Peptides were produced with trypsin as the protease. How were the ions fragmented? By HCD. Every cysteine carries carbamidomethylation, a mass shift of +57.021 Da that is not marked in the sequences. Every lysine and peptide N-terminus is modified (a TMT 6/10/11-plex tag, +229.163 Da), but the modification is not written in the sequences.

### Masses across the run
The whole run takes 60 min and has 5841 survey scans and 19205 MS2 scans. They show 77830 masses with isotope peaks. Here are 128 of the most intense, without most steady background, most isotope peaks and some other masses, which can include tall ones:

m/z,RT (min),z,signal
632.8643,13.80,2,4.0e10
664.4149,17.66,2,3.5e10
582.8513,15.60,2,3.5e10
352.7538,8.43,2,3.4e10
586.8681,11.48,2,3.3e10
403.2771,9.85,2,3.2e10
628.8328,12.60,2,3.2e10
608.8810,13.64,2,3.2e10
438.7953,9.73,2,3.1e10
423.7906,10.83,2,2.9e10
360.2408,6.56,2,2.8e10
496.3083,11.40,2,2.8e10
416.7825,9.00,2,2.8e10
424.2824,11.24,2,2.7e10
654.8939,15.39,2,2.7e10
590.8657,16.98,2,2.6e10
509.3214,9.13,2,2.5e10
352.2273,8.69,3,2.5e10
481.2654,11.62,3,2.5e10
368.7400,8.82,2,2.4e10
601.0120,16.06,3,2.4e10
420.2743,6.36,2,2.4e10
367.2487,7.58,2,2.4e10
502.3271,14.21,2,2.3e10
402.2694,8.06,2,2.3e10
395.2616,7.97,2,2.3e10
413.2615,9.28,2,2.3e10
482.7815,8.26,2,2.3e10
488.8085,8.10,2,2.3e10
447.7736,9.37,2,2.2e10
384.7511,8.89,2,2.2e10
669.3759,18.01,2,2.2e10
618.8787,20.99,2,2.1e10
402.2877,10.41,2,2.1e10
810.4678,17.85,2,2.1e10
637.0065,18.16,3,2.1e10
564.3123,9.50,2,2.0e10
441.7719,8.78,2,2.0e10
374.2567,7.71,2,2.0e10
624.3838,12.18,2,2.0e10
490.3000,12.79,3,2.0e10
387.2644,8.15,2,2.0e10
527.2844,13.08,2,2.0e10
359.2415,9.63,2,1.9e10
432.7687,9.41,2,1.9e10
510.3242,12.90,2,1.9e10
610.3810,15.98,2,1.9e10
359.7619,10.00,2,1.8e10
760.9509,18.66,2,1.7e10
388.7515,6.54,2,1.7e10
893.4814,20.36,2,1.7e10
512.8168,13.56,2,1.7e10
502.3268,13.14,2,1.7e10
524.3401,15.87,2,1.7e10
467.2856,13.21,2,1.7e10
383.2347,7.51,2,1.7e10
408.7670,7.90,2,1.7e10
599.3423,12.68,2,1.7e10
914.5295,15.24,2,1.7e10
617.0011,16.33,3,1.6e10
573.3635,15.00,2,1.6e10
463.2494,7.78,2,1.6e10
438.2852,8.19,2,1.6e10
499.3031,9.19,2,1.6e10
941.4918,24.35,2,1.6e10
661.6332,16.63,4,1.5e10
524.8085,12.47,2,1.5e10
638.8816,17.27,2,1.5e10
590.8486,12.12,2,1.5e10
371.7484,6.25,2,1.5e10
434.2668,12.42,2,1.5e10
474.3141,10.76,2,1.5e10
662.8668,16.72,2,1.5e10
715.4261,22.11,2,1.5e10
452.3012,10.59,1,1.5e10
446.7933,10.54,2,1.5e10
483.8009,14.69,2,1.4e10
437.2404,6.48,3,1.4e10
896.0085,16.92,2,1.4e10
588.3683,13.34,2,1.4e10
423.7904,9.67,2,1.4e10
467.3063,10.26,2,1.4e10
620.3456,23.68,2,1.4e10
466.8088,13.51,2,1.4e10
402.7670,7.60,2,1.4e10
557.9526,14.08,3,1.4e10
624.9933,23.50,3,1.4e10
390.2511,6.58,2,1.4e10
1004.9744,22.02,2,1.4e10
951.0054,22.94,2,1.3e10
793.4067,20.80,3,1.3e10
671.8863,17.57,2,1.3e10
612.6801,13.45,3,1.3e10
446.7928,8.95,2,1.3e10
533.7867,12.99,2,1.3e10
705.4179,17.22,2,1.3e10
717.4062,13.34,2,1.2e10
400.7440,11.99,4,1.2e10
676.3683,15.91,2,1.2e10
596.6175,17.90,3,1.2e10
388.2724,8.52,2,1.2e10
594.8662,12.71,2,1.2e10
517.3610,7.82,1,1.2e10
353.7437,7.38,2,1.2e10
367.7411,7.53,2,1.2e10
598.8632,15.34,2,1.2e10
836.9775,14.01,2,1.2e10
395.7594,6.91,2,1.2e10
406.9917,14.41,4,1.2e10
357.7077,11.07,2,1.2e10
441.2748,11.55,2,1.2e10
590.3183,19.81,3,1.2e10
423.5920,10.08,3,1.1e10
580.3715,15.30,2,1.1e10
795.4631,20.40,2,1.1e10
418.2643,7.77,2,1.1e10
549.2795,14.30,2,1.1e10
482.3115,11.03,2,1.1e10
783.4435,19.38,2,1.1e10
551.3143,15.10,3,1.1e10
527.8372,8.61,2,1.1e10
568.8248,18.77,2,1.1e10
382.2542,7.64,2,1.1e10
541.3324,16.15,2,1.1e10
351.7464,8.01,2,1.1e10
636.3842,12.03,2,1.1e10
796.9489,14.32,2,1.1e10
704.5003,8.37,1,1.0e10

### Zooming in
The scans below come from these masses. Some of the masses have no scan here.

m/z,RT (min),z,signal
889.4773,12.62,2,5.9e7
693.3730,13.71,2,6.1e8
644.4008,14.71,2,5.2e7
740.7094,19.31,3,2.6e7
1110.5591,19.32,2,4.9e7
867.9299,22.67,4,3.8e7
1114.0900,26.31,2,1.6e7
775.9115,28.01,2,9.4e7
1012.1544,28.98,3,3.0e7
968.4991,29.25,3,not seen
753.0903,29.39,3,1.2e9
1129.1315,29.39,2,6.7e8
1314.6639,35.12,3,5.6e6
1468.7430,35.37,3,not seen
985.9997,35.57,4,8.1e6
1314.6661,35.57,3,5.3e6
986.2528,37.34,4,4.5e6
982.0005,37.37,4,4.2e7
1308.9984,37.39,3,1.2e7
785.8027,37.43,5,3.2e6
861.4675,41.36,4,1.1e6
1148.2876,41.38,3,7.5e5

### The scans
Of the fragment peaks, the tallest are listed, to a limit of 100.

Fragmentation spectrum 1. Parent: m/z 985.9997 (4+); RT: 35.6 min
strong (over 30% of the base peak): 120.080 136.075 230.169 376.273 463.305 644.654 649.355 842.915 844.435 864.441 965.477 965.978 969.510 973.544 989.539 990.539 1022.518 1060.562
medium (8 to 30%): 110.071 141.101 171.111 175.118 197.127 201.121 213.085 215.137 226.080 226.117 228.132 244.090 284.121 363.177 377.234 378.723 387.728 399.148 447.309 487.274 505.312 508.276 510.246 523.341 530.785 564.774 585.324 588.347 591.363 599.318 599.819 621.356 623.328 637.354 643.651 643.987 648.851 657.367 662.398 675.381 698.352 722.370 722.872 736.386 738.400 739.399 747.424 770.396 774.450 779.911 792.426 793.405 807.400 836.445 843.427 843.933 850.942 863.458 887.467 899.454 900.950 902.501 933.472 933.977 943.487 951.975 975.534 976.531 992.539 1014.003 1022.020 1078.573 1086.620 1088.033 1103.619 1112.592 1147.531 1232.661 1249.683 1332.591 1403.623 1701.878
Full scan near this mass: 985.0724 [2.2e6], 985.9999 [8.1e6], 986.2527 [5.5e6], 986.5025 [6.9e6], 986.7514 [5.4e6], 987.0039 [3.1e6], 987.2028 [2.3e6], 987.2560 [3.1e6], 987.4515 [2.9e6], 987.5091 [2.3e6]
Peptide: SAIRDDNPVVM[Oxidation]LENELMYGVAFELPTEAQSK, 90%
Assignments: 120.08: Imm-F, 136.08: Imm-Y, 228.13: GVA internal, 230.17: whole tag, 376.27: y1, 463.31: y2, 591.36: y3, 599.32: b9²⁺, 599.82: b9²⁺ M+1, 648.85: b10²⁺, 662.40: y4, 722.37: b11²⁺, 770.40: b12-NH3²⁺, 843.43: b13²⁺, 843.93: b13²⁺ M+1, 844.44: b13²⁺ M+2, 887.47: b6, 989.54: y7, 990.54: y7 M+1

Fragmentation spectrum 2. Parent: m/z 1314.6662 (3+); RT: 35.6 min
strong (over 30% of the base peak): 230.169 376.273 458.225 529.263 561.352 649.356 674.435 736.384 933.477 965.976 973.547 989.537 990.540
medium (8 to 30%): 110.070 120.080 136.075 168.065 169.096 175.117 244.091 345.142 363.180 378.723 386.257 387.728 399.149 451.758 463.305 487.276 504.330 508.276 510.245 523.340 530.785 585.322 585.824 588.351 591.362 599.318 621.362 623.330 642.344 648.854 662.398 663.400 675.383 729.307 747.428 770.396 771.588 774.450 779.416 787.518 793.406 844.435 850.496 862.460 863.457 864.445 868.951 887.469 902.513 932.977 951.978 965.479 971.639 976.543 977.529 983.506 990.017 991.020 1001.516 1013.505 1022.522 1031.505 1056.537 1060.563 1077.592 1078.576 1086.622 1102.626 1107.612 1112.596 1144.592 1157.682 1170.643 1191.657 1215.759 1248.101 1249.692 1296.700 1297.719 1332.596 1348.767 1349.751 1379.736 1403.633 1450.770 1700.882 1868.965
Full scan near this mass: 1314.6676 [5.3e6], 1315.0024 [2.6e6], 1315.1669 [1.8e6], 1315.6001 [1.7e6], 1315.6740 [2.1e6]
Peptide: SAIRDDNPVVMLENELM[Oxidation]YGVAFELPTEAQSK isolated at M+1, 75% or SAIRDDNPVVM[Oxidation]LENELMYGVAFELPTEAQSK isolated at M+1, 15%
Too few site-determining ions to place the modification firmly.
Assignments for the first candidate: 120.08: Imm-F, 136.08: Imm-Y, 230.17: whole tag, 376.27: y1, 463.31: y2, 591.36: y3, 599.32: b9²⁺, 648.85: b10²⁺, 649.36: b10²⁺ M+1, 662.40: y4, 663.40: y4 M+1, 887.47: b6, 983.51: b7-H2O, 989.54: y7, 990.54: y7 M+1, 1001.52: b7, 1102.63: y8, 1296.70: b10

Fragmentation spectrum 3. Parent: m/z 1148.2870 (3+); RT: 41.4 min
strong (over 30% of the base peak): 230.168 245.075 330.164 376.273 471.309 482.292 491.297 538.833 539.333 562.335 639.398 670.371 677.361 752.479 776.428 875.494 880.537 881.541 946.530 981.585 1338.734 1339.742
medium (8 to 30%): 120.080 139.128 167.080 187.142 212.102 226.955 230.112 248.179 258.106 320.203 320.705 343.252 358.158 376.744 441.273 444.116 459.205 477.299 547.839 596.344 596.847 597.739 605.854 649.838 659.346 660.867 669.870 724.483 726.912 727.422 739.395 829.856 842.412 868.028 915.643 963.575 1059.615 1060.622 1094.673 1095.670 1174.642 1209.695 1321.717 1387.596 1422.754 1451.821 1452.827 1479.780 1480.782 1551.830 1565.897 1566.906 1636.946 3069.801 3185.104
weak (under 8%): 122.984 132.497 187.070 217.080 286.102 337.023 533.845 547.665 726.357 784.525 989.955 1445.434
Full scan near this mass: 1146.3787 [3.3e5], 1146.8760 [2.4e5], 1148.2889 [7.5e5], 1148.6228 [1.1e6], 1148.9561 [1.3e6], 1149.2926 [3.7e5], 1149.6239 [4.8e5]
Peptide: LQPALQTLDELLAAGEAGTFDIAVVDADK, 99%
Assignments: 120.08: Imm-F, 187.07: GE internal, 212.10: QT-H2O internal, 217.08: DE-CO internal, 230.11: QT internal, 230.17: whole tag, 245.08: DE internal, 258.11: AGE internal, 330.16: TLD internal, 343.25: b1, 358.16: LDE internal, 376.27: y1, 459.21: TLDE internal, 471.31: b2, 491.30: y2, 562.34: y3, 639.40: b4, 659.35: y4-H2O, 677.36: y4, 724.48: a5, 752.48: b5, 776.43: y5, 875.49: y6, 880.54: b6, 881.54: b6 M+1, 946.53: y7, 963.58: b7-H2O, 981.59: b7, 1059.62: y8, 1094.67: b8, 1095.67: b8 M+1, 1174.64: y9, 1209.70: b9, 1321.72: y10, 1338.73: b10, 1339.74: b10 M+1, 1422.75: y11, 1451.82: b11, 1452.83: b11 M+1, 1479.78: y12, 1480.78: y12 M+1

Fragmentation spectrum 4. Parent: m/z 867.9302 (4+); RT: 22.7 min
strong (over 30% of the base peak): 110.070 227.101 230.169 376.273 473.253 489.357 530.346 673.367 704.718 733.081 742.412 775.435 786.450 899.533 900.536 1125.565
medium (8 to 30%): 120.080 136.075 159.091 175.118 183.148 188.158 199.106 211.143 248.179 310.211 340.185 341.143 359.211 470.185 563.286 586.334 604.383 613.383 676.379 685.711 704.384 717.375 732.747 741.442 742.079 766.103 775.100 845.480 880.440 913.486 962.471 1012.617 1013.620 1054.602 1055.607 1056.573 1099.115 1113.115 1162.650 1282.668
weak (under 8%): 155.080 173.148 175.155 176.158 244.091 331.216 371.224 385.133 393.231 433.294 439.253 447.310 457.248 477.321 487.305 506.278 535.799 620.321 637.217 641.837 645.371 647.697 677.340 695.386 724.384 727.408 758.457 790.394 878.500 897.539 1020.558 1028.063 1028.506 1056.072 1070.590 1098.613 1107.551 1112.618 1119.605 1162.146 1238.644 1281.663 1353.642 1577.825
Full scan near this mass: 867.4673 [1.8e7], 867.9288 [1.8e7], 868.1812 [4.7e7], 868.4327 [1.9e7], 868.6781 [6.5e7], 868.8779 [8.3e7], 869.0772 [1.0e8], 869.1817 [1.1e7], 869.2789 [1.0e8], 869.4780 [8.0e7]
Peptide: no reliable match

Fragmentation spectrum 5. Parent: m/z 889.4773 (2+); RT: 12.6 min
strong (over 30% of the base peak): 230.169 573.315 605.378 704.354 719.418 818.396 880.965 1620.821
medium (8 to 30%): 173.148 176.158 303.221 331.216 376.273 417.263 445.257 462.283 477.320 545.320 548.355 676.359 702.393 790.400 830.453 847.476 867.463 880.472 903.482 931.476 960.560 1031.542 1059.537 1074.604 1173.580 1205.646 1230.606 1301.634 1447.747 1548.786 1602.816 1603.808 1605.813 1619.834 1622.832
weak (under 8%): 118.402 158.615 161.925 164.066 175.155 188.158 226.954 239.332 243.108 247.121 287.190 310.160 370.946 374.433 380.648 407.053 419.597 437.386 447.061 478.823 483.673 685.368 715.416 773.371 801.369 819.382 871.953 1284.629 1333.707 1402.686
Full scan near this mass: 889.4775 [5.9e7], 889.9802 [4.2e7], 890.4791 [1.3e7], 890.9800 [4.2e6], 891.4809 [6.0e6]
Peptide: TNQMNLQNGATK, 99%
Assignments: 230.17: whole tag, 243.11: NQ internal, 303.22: a1, 331.22: b1, 376.27: y1, 417.26: a2, 445.26: b2, 477.32: y2, 545.32: a3, 548.36: y3, 573.32: b3, 605.38: y4, 676.36: a4, 702.39: y5-NH3, 704.35: b4, 719.42: y5, 790.40: a5, 801.37: b5-NH3, 818.40: b5, 830.45: y6-NH3, 847.48: y6, 880.47: precursor-H2O²⁺, 880.97: precursor-NH3²⁺, 903.48: a6, 931.48: b6, 960.56: y7, 1031.54: a7, 1059.54: b7, 1074.60: y8, 1173.58: b8, 1205.65: y9, 1230.61: b9, 1301.63: b10, 1333.71: y10, 1402.69: b11, 1447.75: y11

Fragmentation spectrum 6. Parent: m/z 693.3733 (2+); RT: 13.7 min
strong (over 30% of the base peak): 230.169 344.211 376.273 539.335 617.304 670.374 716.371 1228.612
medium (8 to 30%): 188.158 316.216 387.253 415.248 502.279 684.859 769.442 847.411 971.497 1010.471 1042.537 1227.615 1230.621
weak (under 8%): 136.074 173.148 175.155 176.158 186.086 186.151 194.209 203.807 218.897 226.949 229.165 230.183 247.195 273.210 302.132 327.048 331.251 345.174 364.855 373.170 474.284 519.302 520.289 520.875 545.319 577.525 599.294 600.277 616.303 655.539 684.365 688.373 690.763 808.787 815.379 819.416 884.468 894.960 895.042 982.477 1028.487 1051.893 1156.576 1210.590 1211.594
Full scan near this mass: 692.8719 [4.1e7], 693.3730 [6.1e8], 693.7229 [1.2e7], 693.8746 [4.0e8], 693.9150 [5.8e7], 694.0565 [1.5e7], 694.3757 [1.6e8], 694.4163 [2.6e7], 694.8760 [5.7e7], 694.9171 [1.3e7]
Peptide: NASDVMYK, 99%
Assignments: 136.07: Imm-Y, 230.17: whole tag, 302.13: SDV internal, 316.22: a1, 344.21: b1, 373.17: ASDV internal, 376.27: y1, 387.25: a2, 415.25: b2, 474.28: a3, 502.28: b3, 539.34: y2, 599.29: b4-H2O, 600.28: b4-NH3, 617.30: b4, 670.37: y3, 684.37: precursor-H2O²⁺, 684.86: precursor-NH3²⁺, 688.37: a5, 716.37: b5, 769.44: y4, 819.42: a6, 847.41: b6, 884.47: y5, 971.50: y6, 982.48: a7, 1010.47: b7, 1042.54: y7

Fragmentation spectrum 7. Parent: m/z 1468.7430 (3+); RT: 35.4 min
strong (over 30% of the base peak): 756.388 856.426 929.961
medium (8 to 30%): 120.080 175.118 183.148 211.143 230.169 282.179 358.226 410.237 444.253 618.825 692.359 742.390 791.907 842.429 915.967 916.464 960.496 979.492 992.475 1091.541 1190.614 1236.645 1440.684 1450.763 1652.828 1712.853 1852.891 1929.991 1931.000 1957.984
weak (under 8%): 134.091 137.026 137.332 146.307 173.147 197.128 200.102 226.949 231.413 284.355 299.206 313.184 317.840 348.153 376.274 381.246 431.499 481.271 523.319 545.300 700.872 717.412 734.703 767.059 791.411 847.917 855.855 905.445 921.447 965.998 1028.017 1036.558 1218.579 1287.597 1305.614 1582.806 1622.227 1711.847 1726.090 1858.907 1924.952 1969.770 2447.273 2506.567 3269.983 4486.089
Peptide: QPRPQEAAEFQAEFVPIAQLAAESDFIVVSCSLTPATR isolated at M+1, 85% or QPRPQEAAEFQAEFVPIAQ[Deamidated]LAAESDFIVVSCSLTPATR, 15%
The 1 Da shift has two readings: isotope or deamidation.
Assignments for the first candidate: 120.08: Imm-F, 175.12: y1, 183.15: PI-CO internal, 197.13: VP internal, 200.10: QA internal, 211.14: PI internal, 230.17: whole tag, 282.18: PIA internal, 313.18: IAQ internal, 348.15: AEF internal, 358.23: b1, 381.25: VPIA internal, 410.24: b5-NH3²⁺, 444.25: y4, 523.32: PIAQL internal, 545.30: y5, 618.83: b9²⁺, 692.36: b10²⁺, 756.39: b11²⁺, 791.91: b12²⁺, 847.92: b13-NH3²⁺, 856.43: b13²⁺, 905.45: y8, 921.45: b14-NH3²⁺, 929.96: b14²⁺, 979.49: b15²⁺, 992.48: y9, 1028.02: b16²⁺, 1036.56: b7, 1091.54: y10, 1190.61: y11, 1236.65: b9, 1450.76: y13, 1582.81: b12, 1652.83: y15, 1711.85: b13, 1712.85: b13 M+1, 1852.89: y17, 1858.91: b14, 1929.99: a15, 1931.00: a15 M+1, 1957.98: b15

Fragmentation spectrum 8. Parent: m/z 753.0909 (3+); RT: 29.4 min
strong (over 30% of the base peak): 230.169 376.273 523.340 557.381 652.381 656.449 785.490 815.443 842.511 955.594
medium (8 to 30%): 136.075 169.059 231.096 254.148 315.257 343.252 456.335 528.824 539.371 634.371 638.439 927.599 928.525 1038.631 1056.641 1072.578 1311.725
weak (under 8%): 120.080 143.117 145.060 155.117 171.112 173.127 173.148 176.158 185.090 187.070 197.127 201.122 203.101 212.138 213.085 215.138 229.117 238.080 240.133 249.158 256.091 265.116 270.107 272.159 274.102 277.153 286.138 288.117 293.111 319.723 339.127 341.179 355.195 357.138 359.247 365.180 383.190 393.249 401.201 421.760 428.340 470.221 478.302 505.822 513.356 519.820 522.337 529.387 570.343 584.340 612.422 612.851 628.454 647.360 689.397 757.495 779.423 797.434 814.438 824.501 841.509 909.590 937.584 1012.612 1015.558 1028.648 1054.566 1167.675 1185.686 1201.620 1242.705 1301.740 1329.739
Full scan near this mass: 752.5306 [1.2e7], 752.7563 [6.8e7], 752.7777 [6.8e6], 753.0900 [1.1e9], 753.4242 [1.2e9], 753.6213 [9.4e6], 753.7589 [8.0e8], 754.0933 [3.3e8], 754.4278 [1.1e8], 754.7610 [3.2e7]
Peptide: ILTVEGLTEGSLYEFK, 99%
Assignments: 120.08: Imm-F, 136.08: Imm-Y, 143.12: GL-CO internal, 145.06: GS internal, 169.06: EG-H2O internal, 171.11: GL internal, 173.13: TV-CO internal, 187.07: EG internal, 197.13: LT-H2O internal, 201.12: TV internal, 203.10: TE-CO internal, 213.09: TE-H2O internal, 215.14: LT internal, 229.12: VE internal, 230.17: whole tag, 231.10: TE internal, 249.16: LY-CO internal, 254.15: GLT-H2O internal, 256.09: EGS-H2O internal, 265.12: YE-CO internal, 270.11: TEG-H2O internal, 272.16: GLT internal, 274.10: EGS internal, 277.15: LY internal, 286.14: VEG internal, 288.12: TEG internal, 293.11: YE internal, 315.26: a1, 343.25: b1, 359.25: y1-NH3, 376.27: y1, 401.20: EGLT internal, 428.34: a2, 456.34: b2, 523.34: y2, 529.39: a3, 539.37: b3-H2O, 557.38: b3, 628.45: a4, 634.37: y3-H2O, 638.44: b4-H2O, 652.38: y3, 656.45: b4, 757.50: a5, 785.49: b5, 797.43: y4-H2O, 815.44: y4, 824.50: b6-H2O, 842.51: b6, 927.60: a7, 928.53: y5, 937.58: b7-H2O, 955.59: b7, 1015.56: y6, 1028.65: a8, 1038.63: b8-H2O, 1054.57: y7-H2O, 1056.64: b8, 1072.58: y7, 1167.68: b9-H2O, 1185.69: b9, 1201.62: y8, 1242.71: b10, 1301.74: a11, 1311.73: b11-H2O, 1329.74: b11

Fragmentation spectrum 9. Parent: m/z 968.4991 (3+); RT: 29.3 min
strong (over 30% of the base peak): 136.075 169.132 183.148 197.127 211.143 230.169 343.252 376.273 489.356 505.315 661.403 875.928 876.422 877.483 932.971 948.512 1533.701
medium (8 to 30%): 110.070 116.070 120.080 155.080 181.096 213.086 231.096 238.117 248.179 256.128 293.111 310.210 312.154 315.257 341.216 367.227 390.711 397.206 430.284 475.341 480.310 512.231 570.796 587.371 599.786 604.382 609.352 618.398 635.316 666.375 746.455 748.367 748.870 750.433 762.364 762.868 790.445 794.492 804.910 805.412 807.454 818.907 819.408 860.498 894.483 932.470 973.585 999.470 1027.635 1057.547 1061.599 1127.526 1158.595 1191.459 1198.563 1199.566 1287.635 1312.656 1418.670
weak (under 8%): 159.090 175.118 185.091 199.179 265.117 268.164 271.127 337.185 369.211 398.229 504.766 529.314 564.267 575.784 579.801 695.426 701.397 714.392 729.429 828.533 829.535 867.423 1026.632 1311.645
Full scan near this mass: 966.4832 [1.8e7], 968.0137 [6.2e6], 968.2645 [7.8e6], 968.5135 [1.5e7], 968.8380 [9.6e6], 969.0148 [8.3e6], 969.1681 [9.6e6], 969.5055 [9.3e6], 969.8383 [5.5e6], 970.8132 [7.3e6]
Peptide: IPFYGSYTEMDPVIIASEGVEK, 99%
Assignments: 120.08: Imm-F, 136.08: Imm-Y, 230.17: whole tag, 310.21: PVI internal, 312.15: DPV internal, 315.26: a1, 343.25: b1, 376.27: y1, 505.32: y2, 587.37: b3, 604.38: y3, 661.40: y4, 750.43: b4, 790.45: y5, 807.45: b5, 877.48: y6, 894.48: b6, 948.51: y7, 1057.55: b7, 1061.60: y8, 1158.60: b8, 1287.64: b9, 1418.67: b10, 1533.70: b11

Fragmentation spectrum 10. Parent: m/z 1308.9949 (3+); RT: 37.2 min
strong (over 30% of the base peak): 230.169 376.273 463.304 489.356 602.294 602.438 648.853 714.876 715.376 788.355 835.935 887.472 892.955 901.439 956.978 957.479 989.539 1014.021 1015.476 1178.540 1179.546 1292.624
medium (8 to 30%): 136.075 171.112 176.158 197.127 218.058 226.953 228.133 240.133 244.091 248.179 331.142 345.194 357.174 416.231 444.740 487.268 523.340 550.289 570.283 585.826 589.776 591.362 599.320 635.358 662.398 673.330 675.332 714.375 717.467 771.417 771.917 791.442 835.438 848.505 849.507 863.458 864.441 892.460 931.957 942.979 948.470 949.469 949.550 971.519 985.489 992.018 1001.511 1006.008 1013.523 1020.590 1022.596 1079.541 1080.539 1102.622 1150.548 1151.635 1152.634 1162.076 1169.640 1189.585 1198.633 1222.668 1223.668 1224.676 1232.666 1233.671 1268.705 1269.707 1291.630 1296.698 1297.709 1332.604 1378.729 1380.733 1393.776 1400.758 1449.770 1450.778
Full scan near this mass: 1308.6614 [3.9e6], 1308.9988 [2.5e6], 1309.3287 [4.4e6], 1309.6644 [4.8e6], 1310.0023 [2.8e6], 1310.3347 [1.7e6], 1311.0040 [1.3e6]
Compared with scan 1, this peptide measures about 16.01 Da lighter. The peaks in common include scan 1's b6, b9²⁺, b10²⁺, y1, y2, y3, y4 and y7. Moved by the same mass, divided by the ion's charge: that scan's b11²⁺ to 714.38, b13²⁺ to 835.44.
Peptide: SAIRDDNPVVMLENELMYGVAFELPTEAQSK, 99%
Assignments: 136.08: Imm-Y, 228.13: GVA internal, 230.17: whole tag, 357.17: LEN internal, 376.27: y1, 463.30: y2, 591.36: y3, 599.32: b9²⁺, 648.85: b10²⁺, 662.40: y4, 714.38: b11²⁺, 714.88: b11²⁺ M+1, 715.38: b11²⁺ M+2, 791.44: y5, 835.44: b13²⁺, 887.47: b6, 892.46: b14²⁺, 892.96: b14²⁺ M+1, 948.47: b15-NH3²⁺, 956.98: b15²⁺, 957.48: b15²⁺ M+1, 989.54: y7, 1001.51: b7, 1013.52: b16²⁺, 1014.02: b16²⁺ M+1, 1102.62: y8, 1268.71: a10, 1269.71: a10 M+1, 1296.70: b10, 1297.71: b10 M+1, 1378.73: y10, 1449.77: y11, 1450.78: y11 M+1
Apparently also in the isolation window: DAADADINYIGLDGNIGCLVNGAGLAMATMDIIK (3+), giving 416.23: b2, 487.27: b3, 489.36: y2, 602.29: b4, 602.44: y3, 673.33: b5, 717.47: y4, 788.36: b6, 848.51: y5, 901.44: b7, 949.55: y6, 1015.48: b8, 1020.59: y7, 1151.64: y8, 1178.54: b9, 1222.67: y9, 1291.63: b10

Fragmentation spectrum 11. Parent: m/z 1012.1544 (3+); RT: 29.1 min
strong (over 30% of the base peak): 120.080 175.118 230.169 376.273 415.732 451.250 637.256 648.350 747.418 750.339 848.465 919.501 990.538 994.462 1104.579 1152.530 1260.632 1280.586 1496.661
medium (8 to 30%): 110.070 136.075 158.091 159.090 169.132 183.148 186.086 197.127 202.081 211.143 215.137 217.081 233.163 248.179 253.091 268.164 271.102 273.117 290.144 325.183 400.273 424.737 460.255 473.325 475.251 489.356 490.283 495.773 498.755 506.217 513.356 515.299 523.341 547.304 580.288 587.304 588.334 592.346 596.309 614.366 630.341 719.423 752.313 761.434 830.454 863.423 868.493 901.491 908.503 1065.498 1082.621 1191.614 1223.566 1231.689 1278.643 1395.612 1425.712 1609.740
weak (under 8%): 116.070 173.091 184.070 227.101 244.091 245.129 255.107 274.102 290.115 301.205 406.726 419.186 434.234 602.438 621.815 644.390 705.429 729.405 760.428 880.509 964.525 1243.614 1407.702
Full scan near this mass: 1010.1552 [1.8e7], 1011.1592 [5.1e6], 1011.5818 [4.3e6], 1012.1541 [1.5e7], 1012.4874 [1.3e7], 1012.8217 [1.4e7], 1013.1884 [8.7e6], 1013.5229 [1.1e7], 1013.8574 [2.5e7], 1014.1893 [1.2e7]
Peptide: PYGTVTAANSSFLTDGASAMLIMSEDR, 98%
Assignments: 120.08: Imm-F, 136.08: Imm-Y, 158.09: y1-NH3, 173.09: TA internal, 175.12: y1, 184.07: NS-H2O internal, 186.09: AN internal, 197.13: LT-H2O internal, 202.08: NS internal, 215.14: LT internal, 217.08: TD internal, 230.17: whole tag, 244.09: DGA internal, 245.13: ML internal, 273.12: y2-NH3, 274.10: TDG internal, 290.12: SAM internal, 290.14: y2, 419.19: y3, 490.28: b2, 506.22: y4, 547.30: b3, 630.34: b4-H2O, 637.26: y5, 648.35: b4, 719.42: a5, 729.41: b5-H2O, 747.42: b5, 750.34: y6, 830.45: b6-H2O, 848.47: b6, 863.42: y7, 901.49: b7-H2O, 919.50: b7, 990.54: b8, 994.46: y8, 1065.50: y9, 1104.58: b9, 1152.53: y10, 1191.61: b10, 1223.57: y11, 1260.63: b11-H2O, 1278.64: b11, 1280.59: y12, 1395.61: y13, 1407.70: b12-H2O, 1425.71: b12, 1496.66: y14, 1609.74: y15

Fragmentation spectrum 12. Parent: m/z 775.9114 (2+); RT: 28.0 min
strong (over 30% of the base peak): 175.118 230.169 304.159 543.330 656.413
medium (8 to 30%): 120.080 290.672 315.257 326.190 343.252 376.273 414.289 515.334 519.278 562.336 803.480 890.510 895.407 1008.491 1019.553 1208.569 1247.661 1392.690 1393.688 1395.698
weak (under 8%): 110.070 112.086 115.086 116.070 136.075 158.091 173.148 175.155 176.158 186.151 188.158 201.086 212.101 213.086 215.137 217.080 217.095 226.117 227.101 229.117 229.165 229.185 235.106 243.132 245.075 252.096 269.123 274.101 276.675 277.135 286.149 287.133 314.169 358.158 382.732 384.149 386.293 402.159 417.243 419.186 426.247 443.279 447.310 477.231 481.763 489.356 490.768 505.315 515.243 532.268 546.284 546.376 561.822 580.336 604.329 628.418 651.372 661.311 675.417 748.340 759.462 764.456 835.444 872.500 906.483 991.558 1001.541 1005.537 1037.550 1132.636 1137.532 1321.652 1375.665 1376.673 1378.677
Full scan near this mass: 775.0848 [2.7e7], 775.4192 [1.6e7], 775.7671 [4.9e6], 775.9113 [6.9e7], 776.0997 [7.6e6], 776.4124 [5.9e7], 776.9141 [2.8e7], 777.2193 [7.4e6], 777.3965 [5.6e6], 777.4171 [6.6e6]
Peptide: IAELFSELDER, 99%
Assignments: 112.09: Imm-R-NH3, 120.08: Imm-F, 158.09: y1-NH3, 175.12: y1, 201.09: AE internal, 215.14: EL-CO internal, 217.08: SE internal, 217.10: FS-H2O internal, 229.12: LD internal, 230.17: whole tag, 235.11: FS internal, 243.13: EL internal, 245.08: DE internal, 286.15: y2-H2O, 287.13: y2-NH3, 304.16: y2, 314.17: AEL internal, 315.26: a1, 343.25: b1, 358.16: ELD internal, 386.29: a2, 402.16: y3-NH3, 414.29: b2, 419.19: y3, 477.23: ELFS internal, 515.24: y4-NH3, 515.33: a3, 532.27: y4, 543.33: b3, 628.42: a4, 656.41: b4, 661.31: y5, 748.34: y6, 803.48: b5, 872.50: b6-H2O, 890.51: b6, 895.41: y7, 991.56: a7, 1001.54: b7-H2O, 1008.49: y8, 1019.55: b7, 1132.64: b8, 1137.53: y9, 1208.57: y10, 1247.66: b9
Apparently also in the isolation window: VNHALSEGLGVIACIGEK (3+), giving 376.27: y1, 443.28: b2, 505.32: y2, 562.34: y3, 580.34: b3, 651.37: b4, 675.42: y4, 764.46: b5, 835.44: y5, 906.48: y6, 1037.55: b8

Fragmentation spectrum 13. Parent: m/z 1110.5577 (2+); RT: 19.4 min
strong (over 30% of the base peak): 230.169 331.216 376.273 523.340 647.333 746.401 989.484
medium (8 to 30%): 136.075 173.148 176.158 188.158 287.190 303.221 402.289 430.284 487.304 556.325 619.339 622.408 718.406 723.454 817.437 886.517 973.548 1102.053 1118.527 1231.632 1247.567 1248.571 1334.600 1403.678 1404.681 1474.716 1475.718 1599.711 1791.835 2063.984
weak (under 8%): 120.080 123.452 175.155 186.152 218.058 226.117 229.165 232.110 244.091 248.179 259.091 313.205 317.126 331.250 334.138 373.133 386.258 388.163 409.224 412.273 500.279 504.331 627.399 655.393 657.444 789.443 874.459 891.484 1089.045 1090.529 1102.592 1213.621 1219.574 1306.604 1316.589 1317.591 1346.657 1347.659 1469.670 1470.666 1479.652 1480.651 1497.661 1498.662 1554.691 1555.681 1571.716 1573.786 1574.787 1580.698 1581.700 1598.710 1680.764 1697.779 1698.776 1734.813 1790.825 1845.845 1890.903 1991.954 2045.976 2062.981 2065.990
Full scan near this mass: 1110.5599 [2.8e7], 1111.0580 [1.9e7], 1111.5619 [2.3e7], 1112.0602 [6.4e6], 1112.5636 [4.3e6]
Peptide: TVGCVAGDEESYTVFK, 99%
Assignments: 120.08: Imm-F, 136.08: Imm-Y, 218.06: GC internal, 230.17: whole tag, 244.09: AGD internal, 259.09: EE internal, 303.22: a1, 317.13: VGC internal, 331.22: b1, 373.13: AGDE internal, 376.27: y1, 388.16: GCVA internal, 402.29: a2, 412.27: b2-H2O, 430.28: b2, 487.30: b3, 523.34: y2, 619.34: a4, 622.41: y3, 647.33: b4, 718.41: a5, 723.45: y4, 746.40: b5, 789.44: a6, 817.44: b6, 874.46: b7, 886.52: y5, 973.55: y6, 989.48: b8, 1090.53: a9, 1102.05: precursor-NH3²⁺, 1102.59: y7, 1118.53: b9, 1213.62: y8-H2O, 1219.57: a10, 1231.63: y8, 1247.57: b10, 1248.57: b10 M+1, 1306.60: a11, 1316.59: b11-H2O, 1317.59: b11-H2O M+1, 1334.60: b11, 1346.66: y9, 1403.68: y10, 1404.68: y10 M+1, 1469.67: a12, 1470.67: a12 M+1, 1474.72: y11, 1475.72: y11 M+1, 1479.65: b12-H2O, 1480.65: b12-H2O M+1, 1497.66: b12, 1498.66: b12 M+1, 1573.79: y12, 1574.79: y12 M+1, 1580.70: b13-H2O, 1581.70: b13-H2O M+1, 1598.71: b13, 1599.71: b13 M+1, 1697.78: b14, 1790.83: y14

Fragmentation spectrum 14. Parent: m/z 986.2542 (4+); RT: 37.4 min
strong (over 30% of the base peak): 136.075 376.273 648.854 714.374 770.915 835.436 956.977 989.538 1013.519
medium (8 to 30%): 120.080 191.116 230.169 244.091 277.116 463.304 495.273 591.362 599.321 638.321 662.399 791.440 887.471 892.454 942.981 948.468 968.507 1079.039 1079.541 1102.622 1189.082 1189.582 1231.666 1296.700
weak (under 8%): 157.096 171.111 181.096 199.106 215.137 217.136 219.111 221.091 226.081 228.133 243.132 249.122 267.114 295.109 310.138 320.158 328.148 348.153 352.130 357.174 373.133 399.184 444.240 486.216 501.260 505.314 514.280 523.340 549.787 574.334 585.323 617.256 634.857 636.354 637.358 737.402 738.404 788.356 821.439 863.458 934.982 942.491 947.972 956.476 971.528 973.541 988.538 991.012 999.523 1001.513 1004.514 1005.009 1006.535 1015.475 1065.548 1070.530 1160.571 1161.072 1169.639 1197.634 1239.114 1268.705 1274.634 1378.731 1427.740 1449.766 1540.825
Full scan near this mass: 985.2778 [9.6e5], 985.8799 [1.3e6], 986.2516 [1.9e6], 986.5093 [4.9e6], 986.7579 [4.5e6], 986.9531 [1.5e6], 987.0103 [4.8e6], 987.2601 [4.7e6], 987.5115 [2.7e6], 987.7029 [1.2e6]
Peptide: SAIRDDNPVVMLENELM[Oxidation]YGVAFELPTEAQSK isolated at M+1, 99%
Assignments: 120.08: Imm-F, 136.08: Imm-Y, 157.10: GV internal, 171.11: VA internal, 181.10: PT-H2O internal, 191.12: AF-CO internal, 199.11: PT internal, 215.14: LE-CO internal, 219.11: AF internal, 221.09: YG internal, 226.08: EN-H2O internal, 228.13: GVA internal, 230.17: whole tag, 243.13: LE internal, 244.09: EN internal, 249.12: FE-CO internal, 277.12: FE internal, 310.14: PTE-H2O internal, 320.16: YGV internal, 328.15: PTE internal, 348.15: AFE internal, 357.17: LEN internal, 373.13: ENE internal, 376.27: y1, 399.18: PTEA internal, 444.24: b6²⁺, 463.30: y2, 486.22: LENE internal, 495.27: y7²⁺, 501.26: b7²⁺, 549.79: b8²⁺, 574.33: y3-NH3, 591.36: y3, 599.32: b9²⁺, 648.85: b10²⁺, 662.40: y4, 714.37: b11²⁺, 770.92: b12²⁺, 791.44: y5, 835.44: b13²⁺, 887.47: b6, 892.45: b14²⁺, 947.97: b15-H2O²⁺, 948.47: b15-NH3²⁺, 956.98: b15²⁺, 971.53: y7-H2O, 989.54: y7, 1001.51: b7, 1004.51: b16-H2O²⁺, 1005.01: b16-NH3²⁺, 1013.52: b16²⁺, 1070.53: y17-H2O²⁺, 1079.54: y17²⁺, 1102.62: y8, 1169.64: a9, 1197.63: b9, 1231.67: y9, 1268.71: a10, 1296.70: b10, 1378.73: y10, 1427.74: b11, 1449.77: y11, 1540.83: b12

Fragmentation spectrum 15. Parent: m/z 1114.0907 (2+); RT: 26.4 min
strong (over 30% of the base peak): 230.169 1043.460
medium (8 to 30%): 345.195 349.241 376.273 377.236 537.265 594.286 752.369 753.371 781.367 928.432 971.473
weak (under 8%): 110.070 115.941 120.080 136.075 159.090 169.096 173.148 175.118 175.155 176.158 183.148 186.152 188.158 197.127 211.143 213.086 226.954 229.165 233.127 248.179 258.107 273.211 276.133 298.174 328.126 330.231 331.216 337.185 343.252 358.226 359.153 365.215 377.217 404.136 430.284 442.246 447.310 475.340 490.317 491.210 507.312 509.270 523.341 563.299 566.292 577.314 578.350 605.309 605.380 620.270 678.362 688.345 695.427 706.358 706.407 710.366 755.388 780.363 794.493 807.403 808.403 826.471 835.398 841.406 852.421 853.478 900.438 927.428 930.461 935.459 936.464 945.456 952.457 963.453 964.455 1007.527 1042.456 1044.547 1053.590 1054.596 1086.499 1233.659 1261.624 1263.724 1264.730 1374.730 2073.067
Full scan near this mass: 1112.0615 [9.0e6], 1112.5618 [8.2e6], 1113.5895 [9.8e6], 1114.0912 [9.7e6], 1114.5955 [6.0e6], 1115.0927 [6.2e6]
Peptide: DPYTEQPISLFQAMK isolated at M+1, 99%
Assignments: 120.08: Imm-F, 136.08: Imm-Y, 230.17: whole tag, 345.20: b1, 376.27: y1, 442.25: b2, 507.31: y2, 577.31: a3, 578.35: y3, 605.31: b3, 678.36: a4, 688.35: b4-H2O, 706.36: b4, 706.41: y4, 807.40: a5, 808.40: a5 M+1, 835.40: b5, 853.48: y5, 935.46: a6, 936.46: a6 M+1, 963.45: b6, 964.46: b6 M+1, 1053.59: y7, 1054.60: y7 M+1, 1263.72: y9, 1264.73: y9 M+1

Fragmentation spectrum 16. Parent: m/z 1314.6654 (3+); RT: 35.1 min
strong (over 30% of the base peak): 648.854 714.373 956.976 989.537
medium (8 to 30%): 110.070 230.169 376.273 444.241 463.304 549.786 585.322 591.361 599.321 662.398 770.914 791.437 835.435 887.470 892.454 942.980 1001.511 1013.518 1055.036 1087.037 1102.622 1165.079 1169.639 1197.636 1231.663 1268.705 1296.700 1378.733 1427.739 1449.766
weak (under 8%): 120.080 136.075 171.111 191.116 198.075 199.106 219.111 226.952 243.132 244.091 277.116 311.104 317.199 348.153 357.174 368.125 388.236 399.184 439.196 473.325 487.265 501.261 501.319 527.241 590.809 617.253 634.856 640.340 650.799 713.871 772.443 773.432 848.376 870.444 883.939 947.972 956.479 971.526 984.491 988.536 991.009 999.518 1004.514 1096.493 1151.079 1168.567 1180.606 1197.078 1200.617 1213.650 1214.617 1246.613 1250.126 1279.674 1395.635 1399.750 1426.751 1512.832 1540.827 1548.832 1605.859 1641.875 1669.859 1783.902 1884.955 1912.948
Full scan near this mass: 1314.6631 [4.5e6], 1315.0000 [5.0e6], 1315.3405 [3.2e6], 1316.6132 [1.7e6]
Peptide: SAIRDDNPVVMLENELM[Oxidation]YGVAFELPTEAQSK isolated at M+1, 99%
Assignments: 120.08: Imm-F, 136.08: Imm-Y, 171.11: VA internal, 191.12: AF-CO internal, 199.11: PT internal, 219.11: AF internal, 230.17: whole tag, 243.13: LE internal, 244.09: EN internal, 277.12: FE internal, 311.10: M[Oxidation]Y internal, 317.20: b1, 348.15: AFE internal, 357.17: LEN internal, 368.13: M[Oxidation]YG internal, 376.27: y1, 388.24: b2, 399.18: PTEA internal, 444.24: b6²⁺, 463.30: y2, 473.33: a3, 501.26: b7²⁺, 501.32: b3, 527.24: PTEAQ internal, 549.79: b8²⁺, 590.81: b9-NH3²⁺, 591.36: y3, 599.32: b9²⁺, 640.34: b10-NH3²⁺, 648.85: b10²⁺, 662.40: y4, 714.37: b11²⁺, 770.91: b12²⁺, 772.44: b5, 773.43: y5-H2O, 791.44: y5, 835.44: b13²⁺, 870.44: b6-NH3, 883.94: b14-NH3²⁺, 887.47: b6, 892.45: b14²⁺, 947.97: b15-H2O²⁺, 956.98: b15²⁺, 971.53: y7-H2O, 984.49: b7-NH3, 989.54: y7, 1001.51: b7, 1004.51: b16-H2O²⁺, 1013.52: b16²⁺, 1087.04: b17²⁺, 1102.62: y8, 1168.57: b18²⁺, 1169.64: a9, 1180.61: b9-NH3, 1197.08: b19²⁺, 1197.64: b9, 1213.65: y9-H2O, 1231.66: y9, 1246.61: b20²⁺, 1268.71: a10, 1279.67: b10-NH3, 1296.70: b10, 1378.73: y10, 1399.75: a11, 1427.74: b11, 1449.77: y11, 1512.83: a12, 1540.83: b12, 1548.83: y12, 1605.86: y13, 1641.88: a13, 1669.86: b13, 1783.90: b14, 1884.96: a15, 1912.95: b15

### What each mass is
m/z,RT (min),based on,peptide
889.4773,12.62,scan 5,TNQMNLQNGATK
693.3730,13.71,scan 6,NASDVMYK
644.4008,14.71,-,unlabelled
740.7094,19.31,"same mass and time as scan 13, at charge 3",TVGCVAGDEESYTVFK
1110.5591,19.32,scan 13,TVGCVAGDEESYTVFK
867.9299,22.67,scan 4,unlabelled
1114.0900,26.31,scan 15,DPYTEQPISLFQAMK isolated at M+1
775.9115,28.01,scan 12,IAELFSELDER
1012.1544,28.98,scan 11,PYGTVTAANSSFLTDGASAMLIMSEDR
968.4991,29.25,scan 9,IPFYGSYTEMDPVIIASEGVEK
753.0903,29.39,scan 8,ILTVEGLTEGSLYEFK
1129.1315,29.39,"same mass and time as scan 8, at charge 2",ILTVEGLTEGSLYEFK
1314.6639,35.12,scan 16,SAIRDDNPVVMLENELM[Oxidation]YGVAFELPTEAQSK isolated at M+1
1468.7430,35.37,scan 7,QPRPQEAAEFQAEFVPIAQLAAESDFIVVSCSLTPATR isolated at M+1
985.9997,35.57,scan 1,SAIRDDNPVVM[Oxidation]LENELMYGVAFELPTEAQSK
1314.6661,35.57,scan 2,SAIRDDNPVVMLENELM[Oxidation]YGVAFELPTEAQSK isolated at M+1 (site uncertain)
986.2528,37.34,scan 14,SAIRDDNPVVMLENELM[Oxidation]YGVAFELPTEAQSK isolated at M+1
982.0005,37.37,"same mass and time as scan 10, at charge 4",SAIRDDNPVVMLENELMYGVAFELPTEAQSK
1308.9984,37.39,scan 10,SAIRDDNPVVMLENELMYGVAFELPTEAQSK
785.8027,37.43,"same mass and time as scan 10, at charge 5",SAIRDDNPVVMLENELMYGVAFELPTEAQSK
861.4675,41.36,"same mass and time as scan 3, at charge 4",LQPALQTLDELLAAGEAGTFDIAVVDADK
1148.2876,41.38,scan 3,LQPALQTLDELLAAGEAGTFDIAVVDADK